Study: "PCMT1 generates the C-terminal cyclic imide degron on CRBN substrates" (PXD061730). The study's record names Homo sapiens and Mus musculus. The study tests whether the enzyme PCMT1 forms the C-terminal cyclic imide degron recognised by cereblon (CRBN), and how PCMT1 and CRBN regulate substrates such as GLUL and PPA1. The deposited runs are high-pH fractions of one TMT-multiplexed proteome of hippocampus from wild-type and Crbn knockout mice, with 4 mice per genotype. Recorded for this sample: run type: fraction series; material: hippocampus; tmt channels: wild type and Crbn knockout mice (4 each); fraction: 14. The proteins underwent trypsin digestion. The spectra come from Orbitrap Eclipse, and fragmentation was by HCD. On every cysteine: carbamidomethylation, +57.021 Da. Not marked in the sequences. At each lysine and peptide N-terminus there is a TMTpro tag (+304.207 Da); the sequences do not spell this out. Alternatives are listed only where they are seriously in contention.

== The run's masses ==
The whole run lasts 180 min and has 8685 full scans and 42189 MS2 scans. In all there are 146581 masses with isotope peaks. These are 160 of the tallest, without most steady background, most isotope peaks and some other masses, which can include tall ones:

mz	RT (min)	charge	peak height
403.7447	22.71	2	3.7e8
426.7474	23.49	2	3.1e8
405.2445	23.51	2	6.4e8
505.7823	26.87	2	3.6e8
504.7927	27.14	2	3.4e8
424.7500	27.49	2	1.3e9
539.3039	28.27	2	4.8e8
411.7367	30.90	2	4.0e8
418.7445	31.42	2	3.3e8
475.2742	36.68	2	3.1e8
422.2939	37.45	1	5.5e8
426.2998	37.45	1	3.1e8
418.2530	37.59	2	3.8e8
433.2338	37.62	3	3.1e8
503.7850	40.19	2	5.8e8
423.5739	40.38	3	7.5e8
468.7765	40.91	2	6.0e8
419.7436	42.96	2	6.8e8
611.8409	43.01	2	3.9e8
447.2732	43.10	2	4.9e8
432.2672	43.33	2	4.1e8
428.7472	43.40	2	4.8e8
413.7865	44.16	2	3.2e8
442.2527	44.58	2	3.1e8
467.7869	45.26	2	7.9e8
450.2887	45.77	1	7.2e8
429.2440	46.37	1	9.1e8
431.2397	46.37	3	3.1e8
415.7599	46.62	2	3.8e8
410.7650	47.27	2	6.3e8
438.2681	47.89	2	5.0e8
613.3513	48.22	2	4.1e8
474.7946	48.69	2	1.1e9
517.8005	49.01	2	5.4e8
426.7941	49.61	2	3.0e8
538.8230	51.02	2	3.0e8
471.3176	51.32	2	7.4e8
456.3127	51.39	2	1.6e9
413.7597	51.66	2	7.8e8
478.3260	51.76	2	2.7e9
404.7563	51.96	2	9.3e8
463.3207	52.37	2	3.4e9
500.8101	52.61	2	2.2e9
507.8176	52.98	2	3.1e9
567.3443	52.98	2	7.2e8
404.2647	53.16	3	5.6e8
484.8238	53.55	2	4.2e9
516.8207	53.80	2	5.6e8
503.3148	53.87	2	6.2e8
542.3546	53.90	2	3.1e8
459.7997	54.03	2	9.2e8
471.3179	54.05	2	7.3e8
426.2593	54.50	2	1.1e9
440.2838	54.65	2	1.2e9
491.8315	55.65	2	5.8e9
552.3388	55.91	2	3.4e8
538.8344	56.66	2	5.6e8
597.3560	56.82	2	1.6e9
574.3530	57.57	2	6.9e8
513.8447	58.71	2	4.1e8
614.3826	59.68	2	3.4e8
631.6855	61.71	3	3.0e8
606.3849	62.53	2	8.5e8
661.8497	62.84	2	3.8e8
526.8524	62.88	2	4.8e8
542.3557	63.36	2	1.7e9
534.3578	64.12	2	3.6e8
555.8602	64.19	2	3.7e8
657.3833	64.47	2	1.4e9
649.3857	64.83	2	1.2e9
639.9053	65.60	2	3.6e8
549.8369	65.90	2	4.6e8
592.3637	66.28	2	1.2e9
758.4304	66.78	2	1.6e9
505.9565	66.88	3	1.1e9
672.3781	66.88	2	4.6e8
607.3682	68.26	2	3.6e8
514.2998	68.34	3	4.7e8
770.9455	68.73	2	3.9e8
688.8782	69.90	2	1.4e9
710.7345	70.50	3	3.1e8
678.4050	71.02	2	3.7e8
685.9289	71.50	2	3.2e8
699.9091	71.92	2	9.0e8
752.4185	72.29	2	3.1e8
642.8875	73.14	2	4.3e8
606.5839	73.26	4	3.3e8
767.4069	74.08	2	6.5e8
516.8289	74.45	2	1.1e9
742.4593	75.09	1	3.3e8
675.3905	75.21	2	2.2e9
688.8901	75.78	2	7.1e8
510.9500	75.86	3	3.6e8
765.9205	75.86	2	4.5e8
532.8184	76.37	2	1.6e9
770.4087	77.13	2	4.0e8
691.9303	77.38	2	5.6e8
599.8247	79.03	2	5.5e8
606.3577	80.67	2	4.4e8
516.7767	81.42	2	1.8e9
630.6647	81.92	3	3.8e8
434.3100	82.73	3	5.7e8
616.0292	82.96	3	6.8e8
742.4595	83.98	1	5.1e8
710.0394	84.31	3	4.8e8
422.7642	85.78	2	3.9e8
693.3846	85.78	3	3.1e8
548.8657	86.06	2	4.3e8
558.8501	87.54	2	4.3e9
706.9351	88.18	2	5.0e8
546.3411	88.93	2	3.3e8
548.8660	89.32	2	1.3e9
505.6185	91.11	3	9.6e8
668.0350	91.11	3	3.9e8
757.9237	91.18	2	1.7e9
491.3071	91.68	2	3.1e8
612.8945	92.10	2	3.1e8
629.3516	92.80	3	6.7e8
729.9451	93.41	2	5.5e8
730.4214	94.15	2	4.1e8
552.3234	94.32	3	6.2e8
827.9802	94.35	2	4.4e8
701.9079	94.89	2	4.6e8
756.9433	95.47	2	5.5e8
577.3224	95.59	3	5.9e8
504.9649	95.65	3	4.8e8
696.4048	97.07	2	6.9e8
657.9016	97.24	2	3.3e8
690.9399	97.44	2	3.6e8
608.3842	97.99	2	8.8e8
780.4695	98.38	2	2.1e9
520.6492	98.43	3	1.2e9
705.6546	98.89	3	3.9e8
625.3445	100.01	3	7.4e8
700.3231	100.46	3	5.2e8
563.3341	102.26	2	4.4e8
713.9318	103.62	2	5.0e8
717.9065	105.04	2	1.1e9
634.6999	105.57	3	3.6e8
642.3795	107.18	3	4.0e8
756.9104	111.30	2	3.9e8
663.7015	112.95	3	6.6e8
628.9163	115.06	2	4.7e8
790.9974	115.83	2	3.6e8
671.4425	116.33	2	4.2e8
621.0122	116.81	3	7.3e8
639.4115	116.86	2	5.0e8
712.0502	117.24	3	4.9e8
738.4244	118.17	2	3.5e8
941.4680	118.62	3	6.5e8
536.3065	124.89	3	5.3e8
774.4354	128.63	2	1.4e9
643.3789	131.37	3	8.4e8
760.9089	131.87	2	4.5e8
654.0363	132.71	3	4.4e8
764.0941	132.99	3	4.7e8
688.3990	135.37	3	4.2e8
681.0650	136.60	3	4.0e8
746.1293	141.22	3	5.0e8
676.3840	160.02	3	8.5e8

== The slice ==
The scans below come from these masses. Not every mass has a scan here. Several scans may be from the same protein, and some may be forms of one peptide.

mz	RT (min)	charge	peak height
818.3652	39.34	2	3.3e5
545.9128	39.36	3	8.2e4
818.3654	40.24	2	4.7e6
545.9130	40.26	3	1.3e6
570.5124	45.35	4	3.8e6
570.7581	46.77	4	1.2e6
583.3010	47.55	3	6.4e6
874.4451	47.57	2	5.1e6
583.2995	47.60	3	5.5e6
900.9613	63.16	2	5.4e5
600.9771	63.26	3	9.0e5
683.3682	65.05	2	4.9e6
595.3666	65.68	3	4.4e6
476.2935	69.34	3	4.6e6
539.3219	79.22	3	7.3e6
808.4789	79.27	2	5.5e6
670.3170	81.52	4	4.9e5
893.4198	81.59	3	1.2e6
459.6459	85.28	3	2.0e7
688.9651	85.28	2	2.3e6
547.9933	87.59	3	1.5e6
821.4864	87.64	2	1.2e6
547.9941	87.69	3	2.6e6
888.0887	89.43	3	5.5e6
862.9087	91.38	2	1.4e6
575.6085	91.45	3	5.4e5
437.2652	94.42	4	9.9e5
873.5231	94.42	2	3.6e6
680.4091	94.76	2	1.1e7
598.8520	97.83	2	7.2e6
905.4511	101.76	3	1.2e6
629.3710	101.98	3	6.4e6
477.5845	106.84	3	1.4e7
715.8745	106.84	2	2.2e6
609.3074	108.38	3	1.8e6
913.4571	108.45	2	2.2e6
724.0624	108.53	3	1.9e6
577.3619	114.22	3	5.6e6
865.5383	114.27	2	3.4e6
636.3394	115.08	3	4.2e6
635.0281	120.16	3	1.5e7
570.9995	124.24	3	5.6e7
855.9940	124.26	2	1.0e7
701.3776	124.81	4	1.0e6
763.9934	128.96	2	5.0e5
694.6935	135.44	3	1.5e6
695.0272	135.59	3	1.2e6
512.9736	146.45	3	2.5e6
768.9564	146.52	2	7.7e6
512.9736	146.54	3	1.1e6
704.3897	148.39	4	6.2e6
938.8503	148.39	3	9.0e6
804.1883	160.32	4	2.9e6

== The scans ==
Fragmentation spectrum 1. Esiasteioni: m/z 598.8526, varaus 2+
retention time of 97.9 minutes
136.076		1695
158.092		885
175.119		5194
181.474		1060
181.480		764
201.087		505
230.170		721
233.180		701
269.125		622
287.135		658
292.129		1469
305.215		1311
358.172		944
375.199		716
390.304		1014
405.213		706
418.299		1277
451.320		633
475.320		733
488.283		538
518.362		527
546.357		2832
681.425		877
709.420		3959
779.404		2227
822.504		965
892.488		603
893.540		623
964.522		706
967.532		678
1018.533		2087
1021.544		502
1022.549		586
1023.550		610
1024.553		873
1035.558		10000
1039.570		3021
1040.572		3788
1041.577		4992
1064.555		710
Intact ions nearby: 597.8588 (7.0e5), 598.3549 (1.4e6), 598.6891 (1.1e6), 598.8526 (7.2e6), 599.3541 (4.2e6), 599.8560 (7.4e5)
Peaks accounted for:
175.119 y1
375.199 y3
488.283 y4
779.404 y7
418.299 b1
475.320 b2
546.357 b3
709.420 b4
822.504 b5
893.540 b6
158.092 y1-NH3
287.135 y2-NH3
358.172 y3-NH3
390.304 a1
518.362 a3
681.425 a4
292.129 internal GAY
405.213 internal GAYL
136.076 immonium Y
305.215 tag ion
Candidate peptides:
#1 IGAYLAER, 0.99
Protein: Protein EFR3 homolog A (Efr3a, Q8BG67)

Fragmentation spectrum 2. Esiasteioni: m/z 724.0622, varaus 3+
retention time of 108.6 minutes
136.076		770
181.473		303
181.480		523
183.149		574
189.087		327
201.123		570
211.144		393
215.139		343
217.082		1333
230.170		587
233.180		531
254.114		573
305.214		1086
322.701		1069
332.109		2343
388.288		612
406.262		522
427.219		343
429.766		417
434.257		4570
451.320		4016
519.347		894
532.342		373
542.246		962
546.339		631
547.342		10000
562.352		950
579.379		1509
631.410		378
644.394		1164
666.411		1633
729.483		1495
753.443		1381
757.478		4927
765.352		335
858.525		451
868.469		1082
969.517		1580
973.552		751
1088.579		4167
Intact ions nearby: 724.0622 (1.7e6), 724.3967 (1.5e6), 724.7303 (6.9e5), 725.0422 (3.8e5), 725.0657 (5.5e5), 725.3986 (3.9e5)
Peaks accounted for:
451.320 y1
579.379 y2
666.411 y3
753.443 y4
868.469 y5
969.517 y6
434.257 b1
547.342 b2
644.394 b3
757.478 b4
858.525 b5
973.552 b6
1088.579 b7
562.352 y2-NH3
406.262 a1
519.347 a2
729.483 a4
183.149 internal LP-CO
189.087 internal TN(deam)-CO
211.144 internal LP
215.139 internal IT
217.082 internal TN(deam)
332.109 internal TN(deam)D
427.219 internal PITN(deam)
542.246 internal PITN(deam)D
305.214 tag ion
Candidate peptides:
#1 ELPITN(deam)DITDSSQK, 0.99
Protein: Ankyrin-2 (Ank2, Q8C8R3)

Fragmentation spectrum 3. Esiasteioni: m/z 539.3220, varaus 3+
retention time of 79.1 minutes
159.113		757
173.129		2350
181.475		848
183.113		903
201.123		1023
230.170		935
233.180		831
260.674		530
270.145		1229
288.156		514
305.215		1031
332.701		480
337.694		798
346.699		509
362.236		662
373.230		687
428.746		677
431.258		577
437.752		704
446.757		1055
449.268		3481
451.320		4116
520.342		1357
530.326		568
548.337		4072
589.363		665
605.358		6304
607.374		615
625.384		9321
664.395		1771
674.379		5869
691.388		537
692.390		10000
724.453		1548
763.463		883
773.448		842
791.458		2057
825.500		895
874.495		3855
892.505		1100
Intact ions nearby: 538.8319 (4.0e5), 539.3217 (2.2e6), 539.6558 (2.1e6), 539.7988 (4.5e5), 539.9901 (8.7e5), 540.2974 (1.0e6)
Peaks accounted for:
451.320 y1
625.384 y3
724.453 y4
825.500 y5
362.236 b1
449.268 b2
548.337 b3
605.358 b4
692.390 b5
791.458 b6
892.505 b7
260.674 y2-H2O^2
607.374 y3-H2O
431.258 b2-H2O
530.326 b3-H2O
674.379 b5-H2O
773.448 b6-H2O
874.495 b7-H2O
520.342 a3
664.395 a5
763.463 a6
173.129 internal VT-CO
183.113 internal VT-H2O
201.123 internal VT
270.145 internal SVT-H2O
288.156 internal SVT
305.215 tag ion
Candidate peptides:
#1 GSVGSVTVSSK, 0.99
Protein: Protein EFR3 homolog A (Efr3a, Q8BG67)

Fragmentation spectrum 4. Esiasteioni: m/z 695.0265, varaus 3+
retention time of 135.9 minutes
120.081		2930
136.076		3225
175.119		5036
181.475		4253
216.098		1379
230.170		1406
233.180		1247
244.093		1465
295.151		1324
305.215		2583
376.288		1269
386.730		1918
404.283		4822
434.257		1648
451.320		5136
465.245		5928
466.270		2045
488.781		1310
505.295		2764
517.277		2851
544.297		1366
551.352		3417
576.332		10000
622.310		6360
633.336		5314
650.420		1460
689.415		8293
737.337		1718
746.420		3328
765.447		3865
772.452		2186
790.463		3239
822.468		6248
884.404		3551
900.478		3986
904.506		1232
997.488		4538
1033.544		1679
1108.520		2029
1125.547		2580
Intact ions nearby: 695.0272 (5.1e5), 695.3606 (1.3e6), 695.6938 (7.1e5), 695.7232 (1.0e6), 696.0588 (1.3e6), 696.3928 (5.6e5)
Peaks accounted for:
175.119 y1
900.478 y8
465.245 b1
633.336 b3
746.420 b4
136.076 immonium Y
305.215 tag ion
Candidate peptides:
#1 CPALLCYPASVLEER isolated at M+1, 0.60
Protein: Transcription termination factor 2, mitochondrial (Mterf2, Q8BKY8), if the peptide is right

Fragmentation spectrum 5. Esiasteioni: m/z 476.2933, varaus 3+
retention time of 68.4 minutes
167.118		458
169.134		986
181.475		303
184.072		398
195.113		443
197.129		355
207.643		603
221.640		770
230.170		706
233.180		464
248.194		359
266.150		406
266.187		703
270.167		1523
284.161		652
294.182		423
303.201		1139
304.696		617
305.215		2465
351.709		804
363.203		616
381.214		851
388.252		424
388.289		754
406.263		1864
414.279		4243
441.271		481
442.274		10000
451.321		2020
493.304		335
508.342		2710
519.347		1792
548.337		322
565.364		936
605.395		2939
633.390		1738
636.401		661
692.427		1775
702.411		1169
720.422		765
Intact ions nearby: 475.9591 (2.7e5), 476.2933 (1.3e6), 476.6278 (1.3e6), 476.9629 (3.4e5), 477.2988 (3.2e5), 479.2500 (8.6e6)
Peaks accounted for:
451.321 y1
508.342 y2
605.395 y3
303.201 y3^2
692.427 y4
493.304 y7^2
442.274 b1
221.640 b1^2
270.167 b2^2
414.279 a1
167.118 internal PP-CO
169.134 internal PV-CO
195.113 internal PP
197.129 internal PV
266.150 internal PVS-H2O
284.161 internal PVS
294.182 internal PPV
381.214 internal PPVS
305.215 tag ion
Candidate peptides:
#1 HPPVSPGK, 0.99
Protein: Ankyrin-2 (Ank2, Q8C8R3)

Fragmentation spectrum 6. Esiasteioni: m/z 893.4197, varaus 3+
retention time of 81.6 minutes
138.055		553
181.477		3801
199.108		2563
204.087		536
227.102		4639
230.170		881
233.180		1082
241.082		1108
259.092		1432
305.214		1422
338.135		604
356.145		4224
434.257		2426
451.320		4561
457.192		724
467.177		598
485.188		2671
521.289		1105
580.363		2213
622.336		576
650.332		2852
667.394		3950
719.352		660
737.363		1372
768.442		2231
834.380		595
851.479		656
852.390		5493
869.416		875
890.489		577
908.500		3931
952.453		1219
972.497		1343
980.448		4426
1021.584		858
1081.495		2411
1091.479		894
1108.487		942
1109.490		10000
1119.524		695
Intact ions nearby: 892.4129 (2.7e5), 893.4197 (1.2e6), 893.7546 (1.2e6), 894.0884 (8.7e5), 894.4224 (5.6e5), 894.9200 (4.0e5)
Peaks accounted for:
451.320 y1
580.363 y2
667.394 y3
768.442 y4
972.497 y6
434.257 b1
521.289 b2
650.332 b3
737.363 b4
852.390 b5
980.448 b6
1109.490 b7
851.479 y5-CH4SO
908.500 y6-CH4SO
1021.584 y7-CH4SO
719.352 b4-H2O
834.380 b5-H2O
1091.479 b7-H2O
622.336 a3
952.453 a6
1081.495 a7
199.108 internal EP-CO
227.102 internal EP
241.082 internal EE-H2O
259.092 internal EE
338.135 internal EPE-H2O
356.145 internal EPE
485.188 internal EPEE
305.214 tag ion
Candidate peptides:
#1 ESESDQEPEEEIGM(ox)TSEK, 0.99
Protein: Ankyrin-2 (Ank2, Q8C8R3)

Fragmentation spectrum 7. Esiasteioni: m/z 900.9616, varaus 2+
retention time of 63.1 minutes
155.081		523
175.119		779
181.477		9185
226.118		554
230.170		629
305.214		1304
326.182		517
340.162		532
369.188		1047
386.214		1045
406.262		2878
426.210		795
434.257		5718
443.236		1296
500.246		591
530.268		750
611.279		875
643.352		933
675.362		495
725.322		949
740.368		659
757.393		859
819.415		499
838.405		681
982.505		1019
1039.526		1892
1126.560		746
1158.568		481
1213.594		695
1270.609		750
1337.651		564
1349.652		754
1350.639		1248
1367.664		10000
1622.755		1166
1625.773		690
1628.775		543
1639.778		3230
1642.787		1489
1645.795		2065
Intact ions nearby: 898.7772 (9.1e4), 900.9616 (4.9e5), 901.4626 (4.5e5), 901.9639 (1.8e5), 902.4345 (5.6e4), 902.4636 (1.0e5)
Peaks accounted for:
175.119 y1
386.214 y4
443.236 y5
530.268 y6
643.352 y7
757.393 y8
982.505 y10
1039.526 y11
1126.560 y12
1213.594 y13
1270.609 y14
1367.664 y15
434.257 b1
675.362 b4
819.415 b6
1158.568 b9
369.188 y4-NH3
426.210 y5-NH3
740.368 y8-NH3
1349.652 y15-H2O
1350.639 y15-NH3
406.262 a1
155.081 internal PG
226.118 internal PQ
340.162 internal PQN
305.214 tag ion
Candidate peptides:
#1 EPGSSGPQNLSGPGGR, 0.99
Protein: Nonsense-mediated mRNA decay factor SMG9 (Smg9, Q9DB90)

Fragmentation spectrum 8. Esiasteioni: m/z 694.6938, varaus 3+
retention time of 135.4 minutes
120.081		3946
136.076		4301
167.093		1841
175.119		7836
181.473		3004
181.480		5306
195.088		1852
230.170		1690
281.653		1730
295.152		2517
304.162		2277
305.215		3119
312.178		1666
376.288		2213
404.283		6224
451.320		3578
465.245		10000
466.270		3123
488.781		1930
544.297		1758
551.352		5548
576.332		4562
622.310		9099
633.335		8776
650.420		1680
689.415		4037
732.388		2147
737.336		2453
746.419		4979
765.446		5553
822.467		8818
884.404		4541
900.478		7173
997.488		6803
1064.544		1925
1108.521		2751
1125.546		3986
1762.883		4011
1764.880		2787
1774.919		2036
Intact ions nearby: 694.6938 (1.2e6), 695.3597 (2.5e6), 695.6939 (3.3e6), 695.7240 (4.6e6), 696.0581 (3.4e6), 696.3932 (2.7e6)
Peaks accounted for:
175.119 y1
304.162 y2
732.388 y6
900.478 y8
465.245 b1
633.335 b3
746.419 b4
136.076 immonium Y
305.215 tag ion
Candidate peptides:
#1 CPALLCYPASVLEER, 0.99
Protein: Transcription termination factor 2, mitochondrial (Mterf2, Q8BKY8)

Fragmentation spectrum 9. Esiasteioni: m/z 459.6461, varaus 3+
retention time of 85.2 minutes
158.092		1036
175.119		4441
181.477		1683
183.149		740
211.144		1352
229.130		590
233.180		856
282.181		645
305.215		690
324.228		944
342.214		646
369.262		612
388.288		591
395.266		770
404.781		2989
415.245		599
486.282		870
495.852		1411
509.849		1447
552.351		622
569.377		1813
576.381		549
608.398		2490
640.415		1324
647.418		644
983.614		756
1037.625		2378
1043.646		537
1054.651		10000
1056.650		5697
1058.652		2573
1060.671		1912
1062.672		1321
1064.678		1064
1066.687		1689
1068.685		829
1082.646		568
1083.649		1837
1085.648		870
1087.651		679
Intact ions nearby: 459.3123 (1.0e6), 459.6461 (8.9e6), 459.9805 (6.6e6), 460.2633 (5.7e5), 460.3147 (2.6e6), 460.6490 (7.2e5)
Peaks accounted for:
175.119 y1
569.377 y5
640.415 y6
369.262 b1^2
404.781 b2^2
509.849 b4^2
158.092 y1-NH3
229.130 y2-NH3
342.214 y3-NH3
552.351 y5-NH3
282.181 internal APL
324.228 internal PLL
395.266 internal APLL
305.215 tag ion
Candidate peptides:
#1 KAPLLAR, 0.99
Protein: Ankyrin-2 (Ank2, Q8C8R3)

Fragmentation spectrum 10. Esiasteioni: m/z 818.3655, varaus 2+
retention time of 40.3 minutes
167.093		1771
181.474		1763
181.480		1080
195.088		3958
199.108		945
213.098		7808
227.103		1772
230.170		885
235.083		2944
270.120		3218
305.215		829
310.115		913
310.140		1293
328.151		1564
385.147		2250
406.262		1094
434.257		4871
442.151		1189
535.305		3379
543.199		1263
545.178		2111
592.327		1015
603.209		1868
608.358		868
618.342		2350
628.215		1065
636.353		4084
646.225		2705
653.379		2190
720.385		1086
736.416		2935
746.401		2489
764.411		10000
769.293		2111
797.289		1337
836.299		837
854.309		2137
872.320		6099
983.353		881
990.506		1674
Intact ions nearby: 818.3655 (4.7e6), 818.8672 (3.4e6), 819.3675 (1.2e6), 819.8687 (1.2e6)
Peaks accounted for:
213.098 y2
270.120 y3
385.147 y4
545.178 y5
646.225 y6
872.320 y8
434.257 b1
535.305 b2
636.353 b3
764.411 b4
990.506 b6
195.088 y2-H2O
628.215 y6-H2O
854.309 y8-H2O
983.353 y9-NH3
618.342 b3-H2O
746.401 b4-H2O
406.262 a1
608.358 a3
736.416 a4
199.108 internal PE-CO
227.103 internal PE
310.115 internal DGH
310.140 internal PET-H2O
328.151 internal PET
603.209 internal PETCD
305.215 tag ion
Candidate peptides:
#1 ETTQPETCDGHG, 0.99
Protein: Ankyrin-2 (Ank2, Q8C8R3)

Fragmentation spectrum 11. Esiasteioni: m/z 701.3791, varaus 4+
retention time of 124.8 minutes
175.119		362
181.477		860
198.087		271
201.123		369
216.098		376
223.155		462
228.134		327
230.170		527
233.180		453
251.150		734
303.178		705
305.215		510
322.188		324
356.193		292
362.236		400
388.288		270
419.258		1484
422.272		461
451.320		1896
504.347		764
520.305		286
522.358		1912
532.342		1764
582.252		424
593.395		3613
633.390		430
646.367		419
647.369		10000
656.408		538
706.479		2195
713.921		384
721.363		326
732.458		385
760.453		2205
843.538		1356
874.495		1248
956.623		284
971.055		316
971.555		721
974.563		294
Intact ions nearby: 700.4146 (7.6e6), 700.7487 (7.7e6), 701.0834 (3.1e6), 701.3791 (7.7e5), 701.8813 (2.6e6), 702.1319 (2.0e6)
Peaks accounted for:
451.320 y1
522.358 y2
593.395 y3
706.479 y4
843.538 y5
422.272 y5^2
956.623 y6
656.408 y10^2
362.236 b1
419.258 b2
532.342 b3
647.369 b4
760.453 b5
874.495 b6
504.347 a3
732.458 a5
198.087 internal NT-H2O
216.098 internal NT
223.155 internal LH-CO
228.134 internal IN
251.150 internal LH
322.188 internal ALH
356.193 internal GLNA
305.215 tag ion
Candidate peptides:
#1 GGIDINTCNQNGLNALHLAAK, 0.90
Protein: Ankyrin-2 (Ank2, Q8C8R3)

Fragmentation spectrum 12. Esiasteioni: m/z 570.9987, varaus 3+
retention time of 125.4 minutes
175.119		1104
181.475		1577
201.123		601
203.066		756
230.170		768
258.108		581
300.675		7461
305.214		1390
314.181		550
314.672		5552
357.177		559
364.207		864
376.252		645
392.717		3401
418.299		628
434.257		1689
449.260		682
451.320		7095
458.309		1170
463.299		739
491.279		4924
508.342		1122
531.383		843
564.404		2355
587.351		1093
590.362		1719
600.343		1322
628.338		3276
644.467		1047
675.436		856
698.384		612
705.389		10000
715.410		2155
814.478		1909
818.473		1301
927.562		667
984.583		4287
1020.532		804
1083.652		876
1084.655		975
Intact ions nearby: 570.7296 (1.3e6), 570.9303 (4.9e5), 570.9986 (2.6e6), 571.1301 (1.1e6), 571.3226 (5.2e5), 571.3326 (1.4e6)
Peaks accounted for:
175.119 y1
458.309 y4
587.351 y5
715.410 y6
814.478 y7
927.562 y8
984.583 y9
1083.652 y10
434.257 b1
491.279 b2
628.338 b3
314.672 b3^2
364.207 b4^2
392.717 b5^2
449.260 b6^2
698.384 y6-NH3
600.343 a3
258.108 internal QE
357.177 internal VQE
305.214 tag ion
1084.655 y10+i
Candidate peptides:
#1 EGHVGLVQELLGR, 0.99
Protein: Ankyrin-2 (Ank2, Q8C8R3)

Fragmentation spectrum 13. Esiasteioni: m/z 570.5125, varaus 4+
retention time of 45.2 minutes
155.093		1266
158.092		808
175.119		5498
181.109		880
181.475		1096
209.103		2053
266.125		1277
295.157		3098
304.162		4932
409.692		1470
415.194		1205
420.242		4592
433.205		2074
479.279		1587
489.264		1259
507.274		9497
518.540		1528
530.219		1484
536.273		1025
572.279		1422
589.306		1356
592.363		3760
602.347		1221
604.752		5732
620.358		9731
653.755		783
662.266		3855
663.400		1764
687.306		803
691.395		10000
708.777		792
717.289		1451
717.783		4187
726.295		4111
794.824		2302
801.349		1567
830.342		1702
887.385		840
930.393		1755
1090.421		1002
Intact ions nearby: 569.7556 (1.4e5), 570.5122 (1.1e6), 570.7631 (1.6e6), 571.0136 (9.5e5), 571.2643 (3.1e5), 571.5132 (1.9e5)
Peaks accounted for:
175.119 y1
304.162 y2
433.205 y3
589.306 y4
295.157 y4^2
409.692 y6^2
604.752 y9^2
662.266 y10^2
726.295 y11^2
794.824 y12^2
530.219 y12^3
830.342 y13^2
930.393 y15^2
420.242 b1
507.274 b2
620.358 b3
691.395 b4
536.273 b7^2
158.092 y1-NH3
415.194 y3-H2O
572.279 y4-NH3
687.306 y5-NH3
801.349 y6-NH3
1090.421 y8-NH3
653.755 y10-NH3^2
717.289 y11-H2O^2
717.783 y11-NH3^2
489.264 b2-H2O
602.347 b3-H2O
479.279 a2
592.363 a3
663.400 a4
181.109 internal AH-CO
209.103 internal AH
266.125 internal HQ
Candidate peptides:
#1 DSLAHQDTCENDREER, 0.99
Protein: Ankyrin-2 (Ank2, Q8C8R3)

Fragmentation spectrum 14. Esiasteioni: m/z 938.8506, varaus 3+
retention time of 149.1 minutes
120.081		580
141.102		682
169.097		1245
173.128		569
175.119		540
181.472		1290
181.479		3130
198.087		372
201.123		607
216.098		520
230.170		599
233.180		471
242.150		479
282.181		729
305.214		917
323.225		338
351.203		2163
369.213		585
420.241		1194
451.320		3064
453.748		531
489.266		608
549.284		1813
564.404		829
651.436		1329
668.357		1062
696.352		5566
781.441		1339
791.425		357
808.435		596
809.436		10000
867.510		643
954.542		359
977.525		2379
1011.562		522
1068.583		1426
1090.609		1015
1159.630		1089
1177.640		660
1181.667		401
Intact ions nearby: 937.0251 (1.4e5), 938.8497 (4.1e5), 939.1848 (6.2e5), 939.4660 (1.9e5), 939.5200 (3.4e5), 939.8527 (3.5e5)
Peaks accounted for:
451.320 y1
564.404 y2
651.436 y3
867.510 y5
954.542 y6
1011.562 y7
1068.583 y8
1181.667 y9
420.241 b1
549.284 b2
696.352 b3
809.436 b4
977.525 b6
1090.609 b7
1177.640 b8
791.425 b4-H2O
1159.630 b8-H2O
668.357 a3
781.441 a4
141.102 internal PA-CO
169.097 internal PA
173.128 internal LS-CO
198.087 internal QS-H2O
201.123 internal LS
216.098 internal QS
242.150 internal LQ
282.181 internal LPA
369.213 internal PALS
120.081 immonium F
305.214 tag ion
Candidate peptides:
#1 DEFLPALSLQSGALGGSSESLK, 0.99
Protein: Ankyrin-2 (Ank2, Q8C8R3)

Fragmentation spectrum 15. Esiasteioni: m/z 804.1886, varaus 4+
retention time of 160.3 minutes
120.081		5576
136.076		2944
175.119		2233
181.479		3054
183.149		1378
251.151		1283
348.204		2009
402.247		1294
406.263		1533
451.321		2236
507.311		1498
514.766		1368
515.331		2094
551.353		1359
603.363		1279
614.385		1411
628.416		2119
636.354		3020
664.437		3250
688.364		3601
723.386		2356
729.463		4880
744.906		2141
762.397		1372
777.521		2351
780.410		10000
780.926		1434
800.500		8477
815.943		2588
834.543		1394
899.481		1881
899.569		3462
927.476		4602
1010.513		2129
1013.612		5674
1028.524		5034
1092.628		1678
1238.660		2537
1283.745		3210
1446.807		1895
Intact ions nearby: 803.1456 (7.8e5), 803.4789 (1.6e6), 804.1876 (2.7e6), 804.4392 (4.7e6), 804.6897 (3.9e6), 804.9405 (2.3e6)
Peaks accounted for:
175.119 y1
402.247 y3
515.331 y4
628.416 y5
729.463 y6
800.500 y7
899.569 y8
1013.612 y9
1283.745 y12
1446.807 y13
406.263 b1
507.311 b2
636.354 b3
723.386 b4
780.410 b5
927.476 b6
1028.524 b7
1238.660 b9
688.364 b10^2
744.906 b11^2
815.943 b13^2
762.397 b5-H2O
1010.513 b7-H2O
899.481 a6
251.151 internal LH
348.204 internal PLH
603.363 internal PLHIAA
120.081 immonium F
136.076 immonium Y
Candidate peptides:
#1 TTESGFTPLHIAAHYGNVNVATLLLNR, 0.99
Protein: Ankyrin-2 (Ank2, Q8C8R3)

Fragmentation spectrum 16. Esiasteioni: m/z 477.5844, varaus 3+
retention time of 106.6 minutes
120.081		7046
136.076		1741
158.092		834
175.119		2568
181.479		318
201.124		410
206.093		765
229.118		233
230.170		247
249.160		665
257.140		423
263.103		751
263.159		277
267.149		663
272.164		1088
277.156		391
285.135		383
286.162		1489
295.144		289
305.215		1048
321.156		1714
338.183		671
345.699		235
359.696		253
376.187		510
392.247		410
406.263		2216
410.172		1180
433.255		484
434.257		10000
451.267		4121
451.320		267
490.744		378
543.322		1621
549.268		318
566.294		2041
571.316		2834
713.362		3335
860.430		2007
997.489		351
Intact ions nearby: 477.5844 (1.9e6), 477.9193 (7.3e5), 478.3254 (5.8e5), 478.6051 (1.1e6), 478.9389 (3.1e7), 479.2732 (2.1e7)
Peaks accounted for:
175.119 y1
338.183 y2
451.267 y3
566.294 y4
713.362 y5
860.430 y6
997.489 y7
434.257 b1
571.316 b2
286.162 b2^2
359.696 b3^2
490.744 b5^2
158.092 y1-NH3
321.156 y2-NH3
433.255 y3-H2O
549.268 y4-NH3
277.156 b2-H2O^2
406.263 a1
543.322 a2
201.124 internal DL-CO
229.118 internal DL
257.140 internal HF-CO
263.103 internal FD
267.149 internal FF-CO
285.135 internal HF
295.144 internal FF
376.187 internal FDL
410.172 internal FFD
120.081 immonium F
136.076 immonium Y
305.215 tag ion
Candidate peptides:
#1 EHFFDLYR, 0.99
Protein: Ankyrin-2 (Ank2, Q8C8R3)

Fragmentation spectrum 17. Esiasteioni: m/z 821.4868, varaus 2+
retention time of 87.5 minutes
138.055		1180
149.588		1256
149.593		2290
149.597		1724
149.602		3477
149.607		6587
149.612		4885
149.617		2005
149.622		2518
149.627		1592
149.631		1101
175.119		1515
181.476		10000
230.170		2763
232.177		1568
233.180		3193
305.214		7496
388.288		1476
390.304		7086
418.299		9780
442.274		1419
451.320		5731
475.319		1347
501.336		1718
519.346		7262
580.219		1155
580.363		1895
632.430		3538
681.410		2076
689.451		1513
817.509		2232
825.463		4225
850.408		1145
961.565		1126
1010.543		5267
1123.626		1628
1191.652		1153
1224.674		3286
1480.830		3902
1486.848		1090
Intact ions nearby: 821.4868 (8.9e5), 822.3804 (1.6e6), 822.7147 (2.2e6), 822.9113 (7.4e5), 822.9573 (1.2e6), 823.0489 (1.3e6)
Peaks accounted for:
451.320 y1
580.363 y2
681.410 y3
825.463 y5
1010.543 y7
1123.626 y8
1224.674 y9
418.299 b1
519.346 b2
632.430 b3
689.451 b4
817.509 b5
961.565 b7
1191.652 b9
501.336 b2-H2O
390.304 a1
305.214 tag ion
Candidate peptides:
#1 ITIGQGSTEK, 0.99
Protein: Monofunctional C1-tetrahydrofolate synthase, mitochondrial (Mthfd1l, Q3V3R1)

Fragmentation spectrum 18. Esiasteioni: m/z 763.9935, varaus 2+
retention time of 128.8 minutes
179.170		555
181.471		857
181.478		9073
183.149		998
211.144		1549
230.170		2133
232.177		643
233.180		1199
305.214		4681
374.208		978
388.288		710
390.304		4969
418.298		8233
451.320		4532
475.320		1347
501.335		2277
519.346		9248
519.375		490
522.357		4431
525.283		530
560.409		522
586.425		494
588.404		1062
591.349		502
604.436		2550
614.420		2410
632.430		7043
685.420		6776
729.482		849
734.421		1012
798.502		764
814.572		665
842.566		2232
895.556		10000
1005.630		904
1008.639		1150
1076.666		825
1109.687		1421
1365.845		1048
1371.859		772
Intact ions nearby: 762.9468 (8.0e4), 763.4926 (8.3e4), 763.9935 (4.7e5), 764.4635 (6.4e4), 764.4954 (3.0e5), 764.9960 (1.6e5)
Peaks accounted for:
451.320 y1
522.357 y2
685.420 y3
798.502 y4
895.556 y5
1008.639 y6
1109.687 y7
418.298 b1
519.346 b2
632.430 b3
729.482 b4
842.566 b5
1005.630 b6
1076.666 b7
501.335 b2-H2O
614.420 b3-H2O
390.304 a1
604.436 a3
814.572 a5
183.149 internal LP-CO
211.144 internal LP
374.208 internal PIY
305.214 tag ion
Candidate peptides:
#1 ITLPIYAK, 0.99
Protein: Ankyrin-2 (Ank2, Q8C8R3)

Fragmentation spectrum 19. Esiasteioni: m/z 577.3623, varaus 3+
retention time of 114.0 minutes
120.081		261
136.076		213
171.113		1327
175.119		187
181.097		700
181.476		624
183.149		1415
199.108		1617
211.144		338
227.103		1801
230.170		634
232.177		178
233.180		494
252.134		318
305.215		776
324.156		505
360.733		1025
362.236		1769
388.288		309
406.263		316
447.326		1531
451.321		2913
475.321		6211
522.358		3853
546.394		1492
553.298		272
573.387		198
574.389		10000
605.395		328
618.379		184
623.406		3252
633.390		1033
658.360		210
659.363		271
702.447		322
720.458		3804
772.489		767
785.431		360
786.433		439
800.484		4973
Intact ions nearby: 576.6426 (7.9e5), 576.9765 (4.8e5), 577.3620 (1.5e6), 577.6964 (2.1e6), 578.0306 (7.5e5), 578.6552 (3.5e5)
Peaks accounted for:
451.321 y1
522.358 y2
623.406 y3
720.458 y4
360.733 y4^2
362.236 b1
475.321 b2
574.389 b3
800.484 b5
605.395 y3-H2O
702.447 y4-H2O
447.326 a2
546.394 a3
772.489 a5
171.113 internal PT-CO
181.097 internal PT-H2O
183.149 internal PL-CO
199.108 internal PT
211.144 internal PL
227.103 internal PE
324.156 internal PEP
305.215 tag ion
Candidate peptides:
#1 GLVPEPLPTAK, 0.99
Protein: Ankyrin-2 (Ank2, Q8C8R3)

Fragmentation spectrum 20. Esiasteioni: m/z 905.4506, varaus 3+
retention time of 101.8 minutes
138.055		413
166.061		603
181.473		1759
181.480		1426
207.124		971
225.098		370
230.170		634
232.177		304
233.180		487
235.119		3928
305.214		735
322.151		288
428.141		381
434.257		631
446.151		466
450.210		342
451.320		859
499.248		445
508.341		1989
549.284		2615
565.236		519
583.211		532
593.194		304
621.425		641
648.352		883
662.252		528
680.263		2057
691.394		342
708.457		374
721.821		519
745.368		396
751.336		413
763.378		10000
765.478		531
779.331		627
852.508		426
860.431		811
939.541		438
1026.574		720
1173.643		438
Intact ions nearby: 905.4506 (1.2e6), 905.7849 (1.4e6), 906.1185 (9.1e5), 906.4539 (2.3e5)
Peaks accounted for:
451.320 y1
508.341 y2
621.425 y3
708.457 y4
765.478 y5
852.508 y6
939.541 y7
1026.574 y8
1173.643 y9
434.257 b1
549.284 b2
648.352 b3
763.378 b4
860.431 b5
499.248 b6^2
721.821 b11^2
745.368 b4-H2O
207.124 internal PH-CO
225.098 internal HS
235.119 internal PH
322.151 internal PHS
450.210 internal PHSGA
565.236 internal PHSGAD
305.214 tag ion
Candidate peptides:
#1 EDVDPHSGADDVFSSSGSLGK, 0.99
Protein: MRG/MORF4L-binding protein (Mrgbp, Q9DAT2)

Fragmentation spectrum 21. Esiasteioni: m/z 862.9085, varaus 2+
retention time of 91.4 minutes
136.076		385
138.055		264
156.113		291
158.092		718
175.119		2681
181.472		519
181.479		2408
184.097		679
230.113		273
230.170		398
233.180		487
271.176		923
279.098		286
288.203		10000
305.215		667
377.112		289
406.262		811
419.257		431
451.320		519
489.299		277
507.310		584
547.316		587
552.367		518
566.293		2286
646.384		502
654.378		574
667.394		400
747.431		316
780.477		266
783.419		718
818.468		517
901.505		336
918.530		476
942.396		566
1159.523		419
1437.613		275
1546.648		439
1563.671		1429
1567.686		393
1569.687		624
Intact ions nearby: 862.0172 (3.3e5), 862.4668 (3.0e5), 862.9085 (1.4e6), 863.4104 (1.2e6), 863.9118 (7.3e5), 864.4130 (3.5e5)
Peaks accounted for:
175.119 y1
288.203 y2
566.293 y4
942.396 y7
406.262 b1
507.310 b2
654.378 b3
783.419 b4
1159.523 b7
1437.613 b9
158.092 y1-NH3
271.176 y2-NH3
489.299 b2-H2O
279.098 internal DY
377.112 internal CTD
136.076 immonium Y
305.215 tag ion
Candidate peptides:
#1 TTFECTDYDLR, 0.99
Protein: Transcription termination factor 2, mitochondrial (Mterf2, Q8BKY8)

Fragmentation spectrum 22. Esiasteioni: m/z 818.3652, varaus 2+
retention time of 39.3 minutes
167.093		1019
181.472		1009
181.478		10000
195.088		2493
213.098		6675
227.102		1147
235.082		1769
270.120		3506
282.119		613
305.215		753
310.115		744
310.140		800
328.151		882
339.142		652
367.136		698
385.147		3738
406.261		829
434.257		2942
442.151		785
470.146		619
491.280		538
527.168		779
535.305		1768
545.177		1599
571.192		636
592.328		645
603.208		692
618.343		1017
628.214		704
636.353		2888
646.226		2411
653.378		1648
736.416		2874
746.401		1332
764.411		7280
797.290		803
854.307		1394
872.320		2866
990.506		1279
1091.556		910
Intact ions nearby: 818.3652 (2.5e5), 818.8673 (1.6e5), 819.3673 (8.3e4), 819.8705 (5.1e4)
Same precursor as scan 10. The peaks in common include scan 10's b4, b6, y2, y3, y4, y5, y6 and y8.
Peaks accounted for:
213.098 y2
270.120 y3
385.147 y4
545.177 y5
646.226 y6
872.320 y8
434.257 b1
535.305 b2
636.353 b3
764.411 b4
990.506 b6
1091.556 b7
195.088 y2-H2O
367.136 y4-H2O
527.168 y5-H2O
628.214 y6-H2O
854.307 y8-H2O
618.343 b3-H2O
746.401 b4-H2O
406.261 a1
736.416 a4
227.102 internal PE
310.115 internal DGH
310.140 internal PET-H2O
328.151 internal PET
470.146 internal CDGH
603.208 internal PETCD
305.215 tag ion
Candidate peptides:
#1 ETTQPETCDGHG, 0.99
Protein: Ankyrin-2 (Ank2, Q8C8R3)

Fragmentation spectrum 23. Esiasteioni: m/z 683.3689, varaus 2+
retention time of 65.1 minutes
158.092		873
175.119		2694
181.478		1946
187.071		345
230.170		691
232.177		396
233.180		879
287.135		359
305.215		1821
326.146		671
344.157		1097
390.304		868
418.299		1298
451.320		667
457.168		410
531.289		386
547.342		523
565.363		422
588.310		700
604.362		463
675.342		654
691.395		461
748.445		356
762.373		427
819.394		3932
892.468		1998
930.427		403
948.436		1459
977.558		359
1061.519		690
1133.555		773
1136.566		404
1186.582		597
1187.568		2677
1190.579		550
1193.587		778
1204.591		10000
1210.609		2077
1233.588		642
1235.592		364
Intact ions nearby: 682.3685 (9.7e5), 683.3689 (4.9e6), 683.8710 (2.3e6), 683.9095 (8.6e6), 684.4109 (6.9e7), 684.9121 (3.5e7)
Peaks accounted for:
175.119 y1
531.289 y5
588.310 y6
675.342 y7
762.373 y8
819.394 y9
948.436 y10
418.299 b1
547.342 b2
604.362 b3
691.395 b4
892.468 b7
158.092 y1-NH3
287.135 y2-NH3
344.157 y3-NH3
930.427 y10-H2O
390.304 a1
305.215 tag ion
Candidate peptides:
#1 LEGSSGGIGER, 0.99
Protein: PAX3- and PAX7-binding protein 1 (Paxbp1, P58501)

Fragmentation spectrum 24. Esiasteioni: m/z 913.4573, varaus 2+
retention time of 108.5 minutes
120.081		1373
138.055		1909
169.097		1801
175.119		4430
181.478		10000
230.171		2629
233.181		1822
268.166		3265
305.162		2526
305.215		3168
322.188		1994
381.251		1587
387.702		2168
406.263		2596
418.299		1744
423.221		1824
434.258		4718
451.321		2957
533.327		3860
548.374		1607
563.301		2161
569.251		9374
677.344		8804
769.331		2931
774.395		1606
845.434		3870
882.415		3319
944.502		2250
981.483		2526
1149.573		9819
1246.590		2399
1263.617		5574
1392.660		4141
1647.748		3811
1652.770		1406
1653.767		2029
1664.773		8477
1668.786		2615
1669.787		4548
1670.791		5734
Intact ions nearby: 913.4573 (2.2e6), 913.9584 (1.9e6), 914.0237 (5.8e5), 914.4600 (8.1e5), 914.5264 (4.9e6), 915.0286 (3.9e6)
Peaks accounted for:
175.119 y1
322.188 y2
569.251 y4
769.331 y6
882.415 y7
981.483 y8
1149.573 y10
1263.617 y11
1392.660 y12
434.258 b1
563.301 b2
677.344 b3
774.395 b4
845.434 b5
944.502 b6
305.162 y2-NH3
1246.590 y11-NH3
406.263 a1
169.097 internal PA
268.166 internal PAV
381.251 internal PAVL
120.081 immonium F
305.215 tag ion
Candidate peptides:
#1 EENPAVLAESCFR, 0.99
Protein: Protein EFR3 homolog A (Efr3a, Q8BG67)

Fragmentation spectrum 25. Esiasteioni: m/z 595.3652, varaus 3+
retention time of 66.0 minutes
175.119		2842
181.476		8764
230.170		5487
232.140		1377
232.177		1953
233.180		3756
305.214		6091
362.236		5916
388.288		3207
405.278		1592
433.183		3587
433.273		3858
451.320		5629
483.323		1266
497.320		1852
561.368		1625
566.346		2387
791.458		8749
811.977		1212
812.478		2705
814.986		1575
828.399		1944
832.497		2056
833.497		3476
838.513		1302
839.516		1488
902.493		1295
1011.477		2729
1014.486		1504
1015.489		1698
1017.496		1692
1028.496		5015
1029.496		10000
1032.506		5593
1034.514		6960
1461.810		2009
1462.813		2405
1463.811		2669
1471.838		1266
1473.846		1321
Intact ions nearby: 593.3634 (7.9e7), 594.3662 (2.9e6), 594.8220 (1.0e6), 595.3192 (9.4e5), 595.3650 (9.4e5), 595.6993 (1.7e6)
Peaks accounted for:
451.320 y1
566.346 y2
791.458 y4
433.273 b1
497.320 b3^2
902.493 y5-NH3
405.278 a1
305.214 tag ion
Candidate peptides:
#1 QKQPQDK, 0.95
Protein: Ankyrin-2 (Ank2, Q8C8R3)

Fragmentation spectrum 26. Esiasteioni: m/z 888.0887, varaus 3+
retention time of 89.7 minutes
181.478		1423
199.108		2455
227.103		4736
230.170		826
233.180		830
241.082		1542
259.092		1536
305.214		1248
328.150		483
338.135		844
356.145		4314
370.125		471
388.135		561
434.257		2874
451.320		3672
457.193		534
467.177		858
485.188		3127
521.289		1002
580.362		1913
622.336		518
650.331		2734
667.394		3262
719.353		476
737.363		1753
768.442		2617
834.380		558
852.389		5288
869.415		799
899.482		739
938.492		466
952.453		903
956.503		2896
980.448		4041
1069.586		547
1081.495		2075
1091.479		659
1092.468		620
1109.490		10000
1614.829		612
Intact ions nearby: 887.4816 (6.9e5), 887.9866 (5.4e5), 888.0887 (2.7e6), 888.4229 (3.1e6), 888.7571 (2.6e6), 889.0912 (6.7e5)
Relative to scan 6, the neutral mass is about 15.99 Da lighter. The peaks in common include that scan's b4, b5, b6, b7, y1, y2, y3 and y4. Shifted by that mass: scan 6's y6 to 956.503.
Peaks accounted for:
451.320 y1
580.362 y2
667.394 y3
768.442 y4
899.482 y5
956.503 y6
1069.586 y7
434.257 b1
521.289 b2
650.331 b3
737.363 b4
852.389 b5
980.448 b6
1109.490 b7
938.492 y6-H2O
719.353 b4-H2O
834.380 b5-H2O
1091.479 b7-H2O
1092.468 b7-NH3
622.336 a3
952.453 a6
1081.495 a7
199.108 internal EP-CO
227.103 internal EP
241.082 internal EE-H2O
259.092 internal EE
338.135 internal EPE-H2O
356.145 internal EPE
370.125 internal EEE-H2O
388.135 internal EEE
485.188 internal EPEE
305.214 tag ion
Candidate peptides:
#1 ESESDQEPEEEIGMTSEK, 0.99
Protein: Ankyrin-2 (Ank2, Q8C8R3)

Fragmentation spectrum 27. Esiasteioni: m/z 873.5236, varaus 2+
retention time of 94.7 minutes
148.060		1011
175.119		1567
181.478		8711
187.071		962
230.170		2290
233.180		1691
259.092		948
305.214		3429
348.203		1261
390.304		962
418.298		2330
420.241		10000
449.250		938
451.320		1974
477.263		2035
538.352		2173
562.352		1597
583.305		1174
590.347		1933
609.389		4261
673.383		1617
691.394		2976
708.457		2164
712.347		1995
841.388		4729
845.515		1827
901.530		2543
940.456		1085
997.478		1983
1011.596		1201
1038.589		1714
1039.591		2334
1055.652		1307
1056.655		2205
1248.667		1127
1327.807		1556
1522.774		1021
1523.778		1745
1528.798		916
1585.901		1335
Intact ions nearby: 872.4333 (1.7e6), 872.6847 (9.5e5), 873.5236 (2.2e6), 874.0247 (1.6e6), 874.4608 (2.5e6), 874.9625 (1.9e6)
Peaks accounted for:
451.320 y1
538.352 y2
609.389 y3
708.457 y4
845.515 y5
1055.652 y7
420.241 b1
477.263 b2
590.347 b3
691.394 b4
901.530 b6
1038.589 b7
673.383 b4-H2O
562.352 a3
348.203 internal PLH
449.250 internal TPLH
305.214 tag ion
Candidate peptides:
#1 N(deam)GITPLHVASK, 0.99
Protein: Ankyrin-2 (Ank2, Q8C8R3)

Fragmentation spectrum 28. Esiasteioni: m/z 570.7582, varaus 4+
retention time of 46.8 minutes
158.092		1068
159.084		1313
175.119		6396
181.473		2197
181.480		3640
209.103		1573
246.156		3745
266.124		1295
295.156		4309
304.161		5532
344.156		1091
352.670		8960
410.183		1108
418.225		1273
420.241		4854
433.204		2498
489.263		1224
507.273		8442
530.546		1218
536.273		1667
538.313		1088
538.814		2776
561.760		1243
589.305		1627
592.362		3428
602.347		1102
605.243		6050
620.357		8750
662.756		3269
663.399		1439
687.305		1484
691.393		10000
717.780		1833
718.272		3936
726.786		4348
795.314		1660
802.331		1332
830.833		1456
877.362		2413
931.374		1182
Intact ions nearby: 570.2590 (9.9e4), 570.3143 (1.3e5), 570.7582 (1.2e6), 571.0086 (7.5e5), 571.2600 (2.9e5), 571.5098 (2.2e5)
Compared with scan 13, the neutral mass is about 0.98 Da heavier. Shared peaks include scan 13's b3, b4, b7^2, y1, y2, y3, y4 and y4^2. Shifted by that mass, divided by the ion's charge: that scan's y6^2 to 410.183, y9^2 to 605.243, y10^2 to 662.756, y11^2 to 726.786, y12^2 to 795.314.
Peaks accounted for:
175.119 y1
304.161 y2
433.204 y3
589.305 y4
295.156 y4^2
352.670 y5^2
410.183 y6^2
605.243 y9^2
662.756 y10^2
726.786 y11^2
795.314 y12^2
530.546 y12^3
830.833 y13^2
420.241 b1
507.273 b2
620.357 b3
691.393 b4
536.273 b7^2
158.092 y1-NH3
687.305 y5-NH3
344.156 y5-NH3^2
802.331 y6-NH3
931.374 y7-NH3
717.780 y11-H2O^2
718.272 y11-NH3^2
489.263 b2-H2O
602.347 b3-H2O
592.362 a3
663.399 a4
209.103 internal AH
266.124 internal HQ
Candidate peptides:
#1 DSLAHQDTCEN(deam)DREER, 0.99
Protein: Ankyrin-2 (Ank2, Q8C8R3)

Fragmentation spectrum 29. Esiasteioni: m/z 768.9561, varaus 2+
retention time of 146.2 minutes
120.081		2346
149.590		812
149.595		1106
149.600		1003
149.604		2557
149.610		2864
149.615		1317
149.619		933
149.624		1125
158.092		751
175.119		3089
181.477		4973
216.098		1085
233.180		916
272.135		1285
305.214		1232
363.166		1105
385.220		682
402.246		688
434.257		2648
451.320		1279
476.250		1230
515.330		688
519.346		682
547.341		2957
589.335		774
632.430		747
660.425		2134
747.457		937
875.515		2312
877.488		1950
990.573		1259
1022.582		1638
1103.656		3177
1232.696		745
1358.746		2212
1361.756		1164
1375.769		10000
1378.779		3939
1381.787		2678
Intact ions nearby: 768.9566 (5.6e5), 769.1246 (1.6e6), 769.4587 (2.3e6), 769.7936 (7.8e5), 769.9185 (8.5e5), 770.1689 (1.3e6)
Peaks accounted for:
175.119 y1
402.246 y3
515.330 y4
877.488 y7
990.573 y8
1103.656 y9
434.257 b1
547.341 b2
660.425 b3
747.457 b4
875.515 b5
1022.582 b6
158.092 y1-NH3
272.135 y2-NH3
385.220 y3-NH3
519.346 a2
632.430 a3
363.166 internal SQF
476.250 internal ISQF
120.081 immonium F
305.214 tag ion
Candidate peptides:
#1 ELISQFLLNR, 0.99
Protein: Alpha-1-antitrypsin 1-4 (Serpina1d, Q00897)

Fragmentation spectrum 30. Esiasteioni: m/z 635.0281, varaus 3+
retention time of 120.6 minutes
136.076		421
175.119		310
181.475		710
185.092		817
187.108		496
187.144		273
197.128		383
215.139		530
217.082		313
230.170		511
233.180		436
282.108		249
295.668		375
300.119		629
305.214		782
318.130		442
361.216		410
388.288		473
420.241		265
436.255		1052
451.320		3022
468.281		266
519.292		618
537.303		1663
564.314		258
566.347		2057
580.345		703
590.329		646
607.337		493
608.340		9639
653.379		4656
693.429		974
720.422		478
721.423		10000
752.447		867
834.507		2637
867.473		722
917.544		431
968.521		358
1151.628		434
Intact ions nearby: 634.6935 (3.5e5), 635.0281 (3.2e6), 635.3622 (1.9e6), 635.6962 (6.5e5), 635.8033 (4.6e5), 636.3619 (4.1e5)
Peaks accounted for:
451.320 y1
566.347 y2
653.379 y3
752.447 y4
867.473 y5
968.521 y6
436.255 b1
537.303 b2
608.340 b3
721.423 b4
834.507 b5
1151.628 b8
519.292 b2-H2O
590.329 b3-H2O
917.544 b6-H2O
580.345 a3
693.429 a4
187.108 internal VS
187.144 internal LT-CO
197.128 internal LT-H2O
215.139 internal LT
217.082 internal TD
300.119 internal TTD-H2O
318.130 internal TTD
305.214 tag ion
Candidate peptides:
#1 MTAILTTDVSDK, 0.99
Protein: Ankyrin-2 (Ank2, Q8C8R3)

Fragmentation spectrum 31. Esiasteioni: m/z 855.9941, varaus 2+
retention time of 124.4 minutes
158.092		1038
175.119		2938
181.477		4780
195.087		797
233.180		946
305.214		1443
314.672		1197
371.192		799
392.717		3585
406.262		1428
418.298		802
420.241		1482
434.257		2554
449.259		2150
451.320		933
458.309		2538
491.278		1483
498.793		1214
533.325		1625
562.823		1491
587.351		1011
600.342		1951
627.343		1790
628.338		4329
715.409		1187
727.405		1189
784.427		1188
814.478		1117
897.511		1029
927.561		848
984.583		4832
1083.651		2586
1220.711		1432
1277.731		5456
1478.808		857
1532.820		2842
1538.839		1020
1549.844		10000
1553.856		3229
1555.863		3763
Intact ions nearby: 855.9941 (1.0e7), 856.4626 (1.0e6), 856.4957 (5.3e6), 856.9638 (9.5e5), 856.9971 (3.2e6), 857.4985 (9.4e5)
The same neutral mass as scan 12, at another charge. The peaks in common include scan 12's y1, y4, y5, y6, y7, y8, y9 and y10.
Peaks accounted for:
175.119 y1
458.309 y4
587.351 y5
715.409 y6
814.478 y7
927.561 y8
984.583 y9
1083.651 y10
1220.711 y11
1277.731 y12
434.257 b1
491.278 b2
628.338 b3
727.405 b4
784.427 b5
897.511 b6
449.259 b6^2
498.793 b7^2
562.823 b8^2
627.343 b9^2
158.092 y1-NH3
533.325 y10-H2O^2
406.262 a1
600.342 a3
195.087 internal GH
371.192 internal QEL
305.214 tag ion
Candidate peptides:
#1 EGHVGLVQELLGR, 0.99
Protein: Ankyrin-2 (Ank2, Q8C8R3)

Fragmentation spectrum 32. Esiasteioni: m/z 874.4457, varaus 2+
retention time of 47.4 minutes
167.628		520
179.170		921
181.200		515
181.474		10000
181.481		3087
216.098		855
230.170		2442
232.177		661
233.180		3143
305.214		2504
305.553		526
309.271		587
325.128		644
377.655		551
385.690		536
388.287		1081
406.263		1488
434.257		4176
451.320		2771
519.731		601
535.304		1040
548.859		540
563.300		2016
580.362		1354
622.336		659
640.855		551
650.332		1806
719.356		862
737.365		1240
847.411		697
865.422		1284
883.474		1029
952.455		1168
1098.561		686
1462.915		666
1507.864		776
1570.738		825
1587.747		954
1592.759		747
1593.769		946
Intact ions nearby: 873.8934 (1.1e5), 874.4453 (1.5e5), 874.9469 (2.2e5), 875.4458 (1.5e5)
Peaks accounted for:
451.320 y1
580.362 y2
883.474 y5
1098.561 y7
434.257 b1
563.300 b2
650.332 b3
737.365 b4
865.422 b5
952.455 b6
719.356 b4-H2O
847.411 b5-H2O
406.263 a1
535.304 a2
622.336 a3
305.214 tag ion
Candidate peptides:
#1 EESSQSSEEK, 0.99
Protein: Ankyrin-2 (Ank2, Q8C8R3)

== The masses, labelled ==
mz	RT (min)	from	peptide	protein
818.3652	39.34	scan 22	ETTQPETCDGHG	Ank2
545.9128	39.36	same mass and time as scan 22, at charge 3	ETTQPETCDGHG	Ank2
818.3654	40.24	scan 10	ETTQPETCDGHG	Ank2
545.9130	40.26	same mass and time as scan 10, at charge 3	ETTQPETCDGHG	Ank2
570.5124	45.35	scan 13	DSLAHQDTCENDREER	Ank2
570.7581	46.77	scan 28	DSLAHQDTCEN(deam)DREER	Ank2
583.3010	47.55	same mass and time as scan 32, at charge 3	EESSQSSEEK	Ank2
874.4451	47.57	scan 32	EESSQSSEEK	Ank2
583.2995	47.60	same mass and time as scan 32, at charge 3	EESSQSSEEK	Ank2
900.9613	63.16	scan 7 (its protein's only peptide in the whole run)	EPGSSGPQNLSGPGGR	Smg9 (rests on one peptide)
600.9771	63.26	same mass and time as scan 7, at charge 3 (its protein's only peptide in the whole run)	EPGSSGPQNLSGPGGR	Smg9 (rests on one peptide)
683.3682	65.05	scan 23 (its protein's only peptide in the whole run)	LEGSSGGIGER	Paxbp1 (rests on one peptide)
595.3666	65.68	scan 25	QKQPQDK	Ank2
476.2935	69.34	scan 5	HPPVSPGK	Ank2
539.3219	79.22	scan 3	GSVGSVTVSSK	Efr3a
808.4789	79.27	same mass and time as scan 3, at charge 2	GSVGSVTVSSK	Efr3a
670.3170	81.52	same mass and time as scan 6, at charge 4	ESESDQEPEEEIGM(ox)TSEK	Ank2
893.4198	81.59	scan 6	ESESDQEPEEEIGM(ox)TSEK	Ank2
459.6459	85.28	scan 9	KAPLLAR	Ank2
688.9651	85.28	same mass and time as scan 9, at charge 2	KAPLLAR	Ank2
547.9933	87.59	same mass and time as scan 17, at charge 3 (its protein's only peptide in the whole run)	ITIGQGSTEK	Mthfd1l (rests on one peptide)
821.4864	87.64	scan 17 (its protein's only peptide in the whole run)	ITIGQGSTEK	Mthfd1l (rests on one peptide)
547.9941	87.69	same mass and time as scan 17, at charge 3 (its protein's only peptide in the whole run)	ITIGQGSTEK	Mthfd1l (rests on one peptide)
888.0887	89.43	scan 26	ESESDQEPEEEIGMTSEK	Ank2
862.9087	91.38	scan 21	TTFECTDYDLR	Mterf2
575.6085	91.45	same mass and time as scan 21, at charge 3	TTFECTDYDLR	Mterf2
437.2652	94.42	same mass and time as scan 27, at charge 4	N(deam)GITPLHVASK	Ank2
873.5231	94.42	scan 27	N(deam)GITPLHVASK	Ank2
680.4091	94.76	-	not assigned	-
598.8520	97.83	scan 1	IGAYLAER	Efr3a
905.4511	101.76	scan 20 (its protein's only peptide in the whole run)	EDVDPHSGADDVFSSSGSLGK	Mrgbp (rests on one peptide)
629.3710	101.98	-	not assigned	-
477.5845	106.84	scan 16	EHFFDLYR	Ank2
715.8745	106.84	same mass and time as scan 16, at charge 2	EHFFDLYR	Ank2
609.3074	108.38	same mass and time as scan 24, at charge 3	EENPAVLAESCFR	Efr3a
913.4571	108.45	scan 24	EENPAVLAESCFR	Efr3a
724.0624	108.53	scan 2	ELPITN(deam)DITDSSQK	Ank2
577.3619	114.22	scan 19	GLVPEPLPTAK	Ank2
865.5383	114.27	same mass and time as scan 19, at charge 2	GLVPEPLPTAK	Ank2
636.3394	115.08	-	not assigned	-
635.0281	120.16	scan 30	MTAILTTDVSDK	Ank2
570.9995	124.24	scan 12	EGHVGLVQELLGR	Ank2
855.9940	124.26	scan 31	EGHVGLVQELLGR	Ank2
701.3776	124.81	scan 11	GGIDINTCNQNGLNALHLAAK	Ank2
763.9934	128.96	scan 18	ITLPIYAK	Ank2
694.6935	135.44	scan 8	CPALLCYPASVLEER	Mterf2
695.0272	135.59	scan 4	CPALLCYPASVLEER isolated at M+1 (uncertain)	Mterf2, if the peptide is right
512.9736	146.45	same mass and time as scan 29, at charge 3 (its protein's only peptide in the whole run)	ELISQFLLNR	Serpina1d (rests on one peptide)
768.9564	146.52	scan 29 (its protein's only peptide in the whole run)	ELISQFLLNR	Serpina1d (rests on one peptide)
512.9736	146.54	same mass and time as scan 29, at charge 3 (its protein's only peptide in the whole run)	ELISQFLLNR	Serpina1d (rests on one peptide)
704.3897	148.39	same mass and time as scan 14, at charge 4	DEFLPALSLQSGALGGSSESLK	Ank2
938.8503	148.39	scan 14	DEFLPALSLQSGALGGSSESLK	Ank2
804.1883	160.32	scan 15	TTESGFTPLHIAAHYGNVNVATLLLNR	Ank2

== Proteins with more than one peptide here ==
- Scans 1, 3 and 24: 3 peptides of Protein EFR3 homolog A (Efr3a, Q8BG67). These scans cover residues 54-61, 227-239 and 359-369 of its 819 residues.
- Scans 2, 5, 6, 9, 10, 11, 12, 13, 14, 15, 16, 18, 19, 22, 25, 26, 27, 28, 30, 31 and 32: 17 peptides of Ankyrin-2 (Ank2, Q8C8R3). These scans cover residues 53-86, 229-255, 265-275, 322-328, 1417-1442, 1484-1495, 1683-1692, 1709-1719, 1885-1892, 1978-1984, 2148-2169, 2241-2254, 2725-2736, 2770-2785 and 3418-3425 of its 3898 residues.
- Scans 8 and 21: 2 peptides of Transcription termination factor 2, mitochondrial (Mterf2, Q8BKY8). These scans cover residues 272-282 and 288-302 of its 385 residues. Scan 4 may belong here too.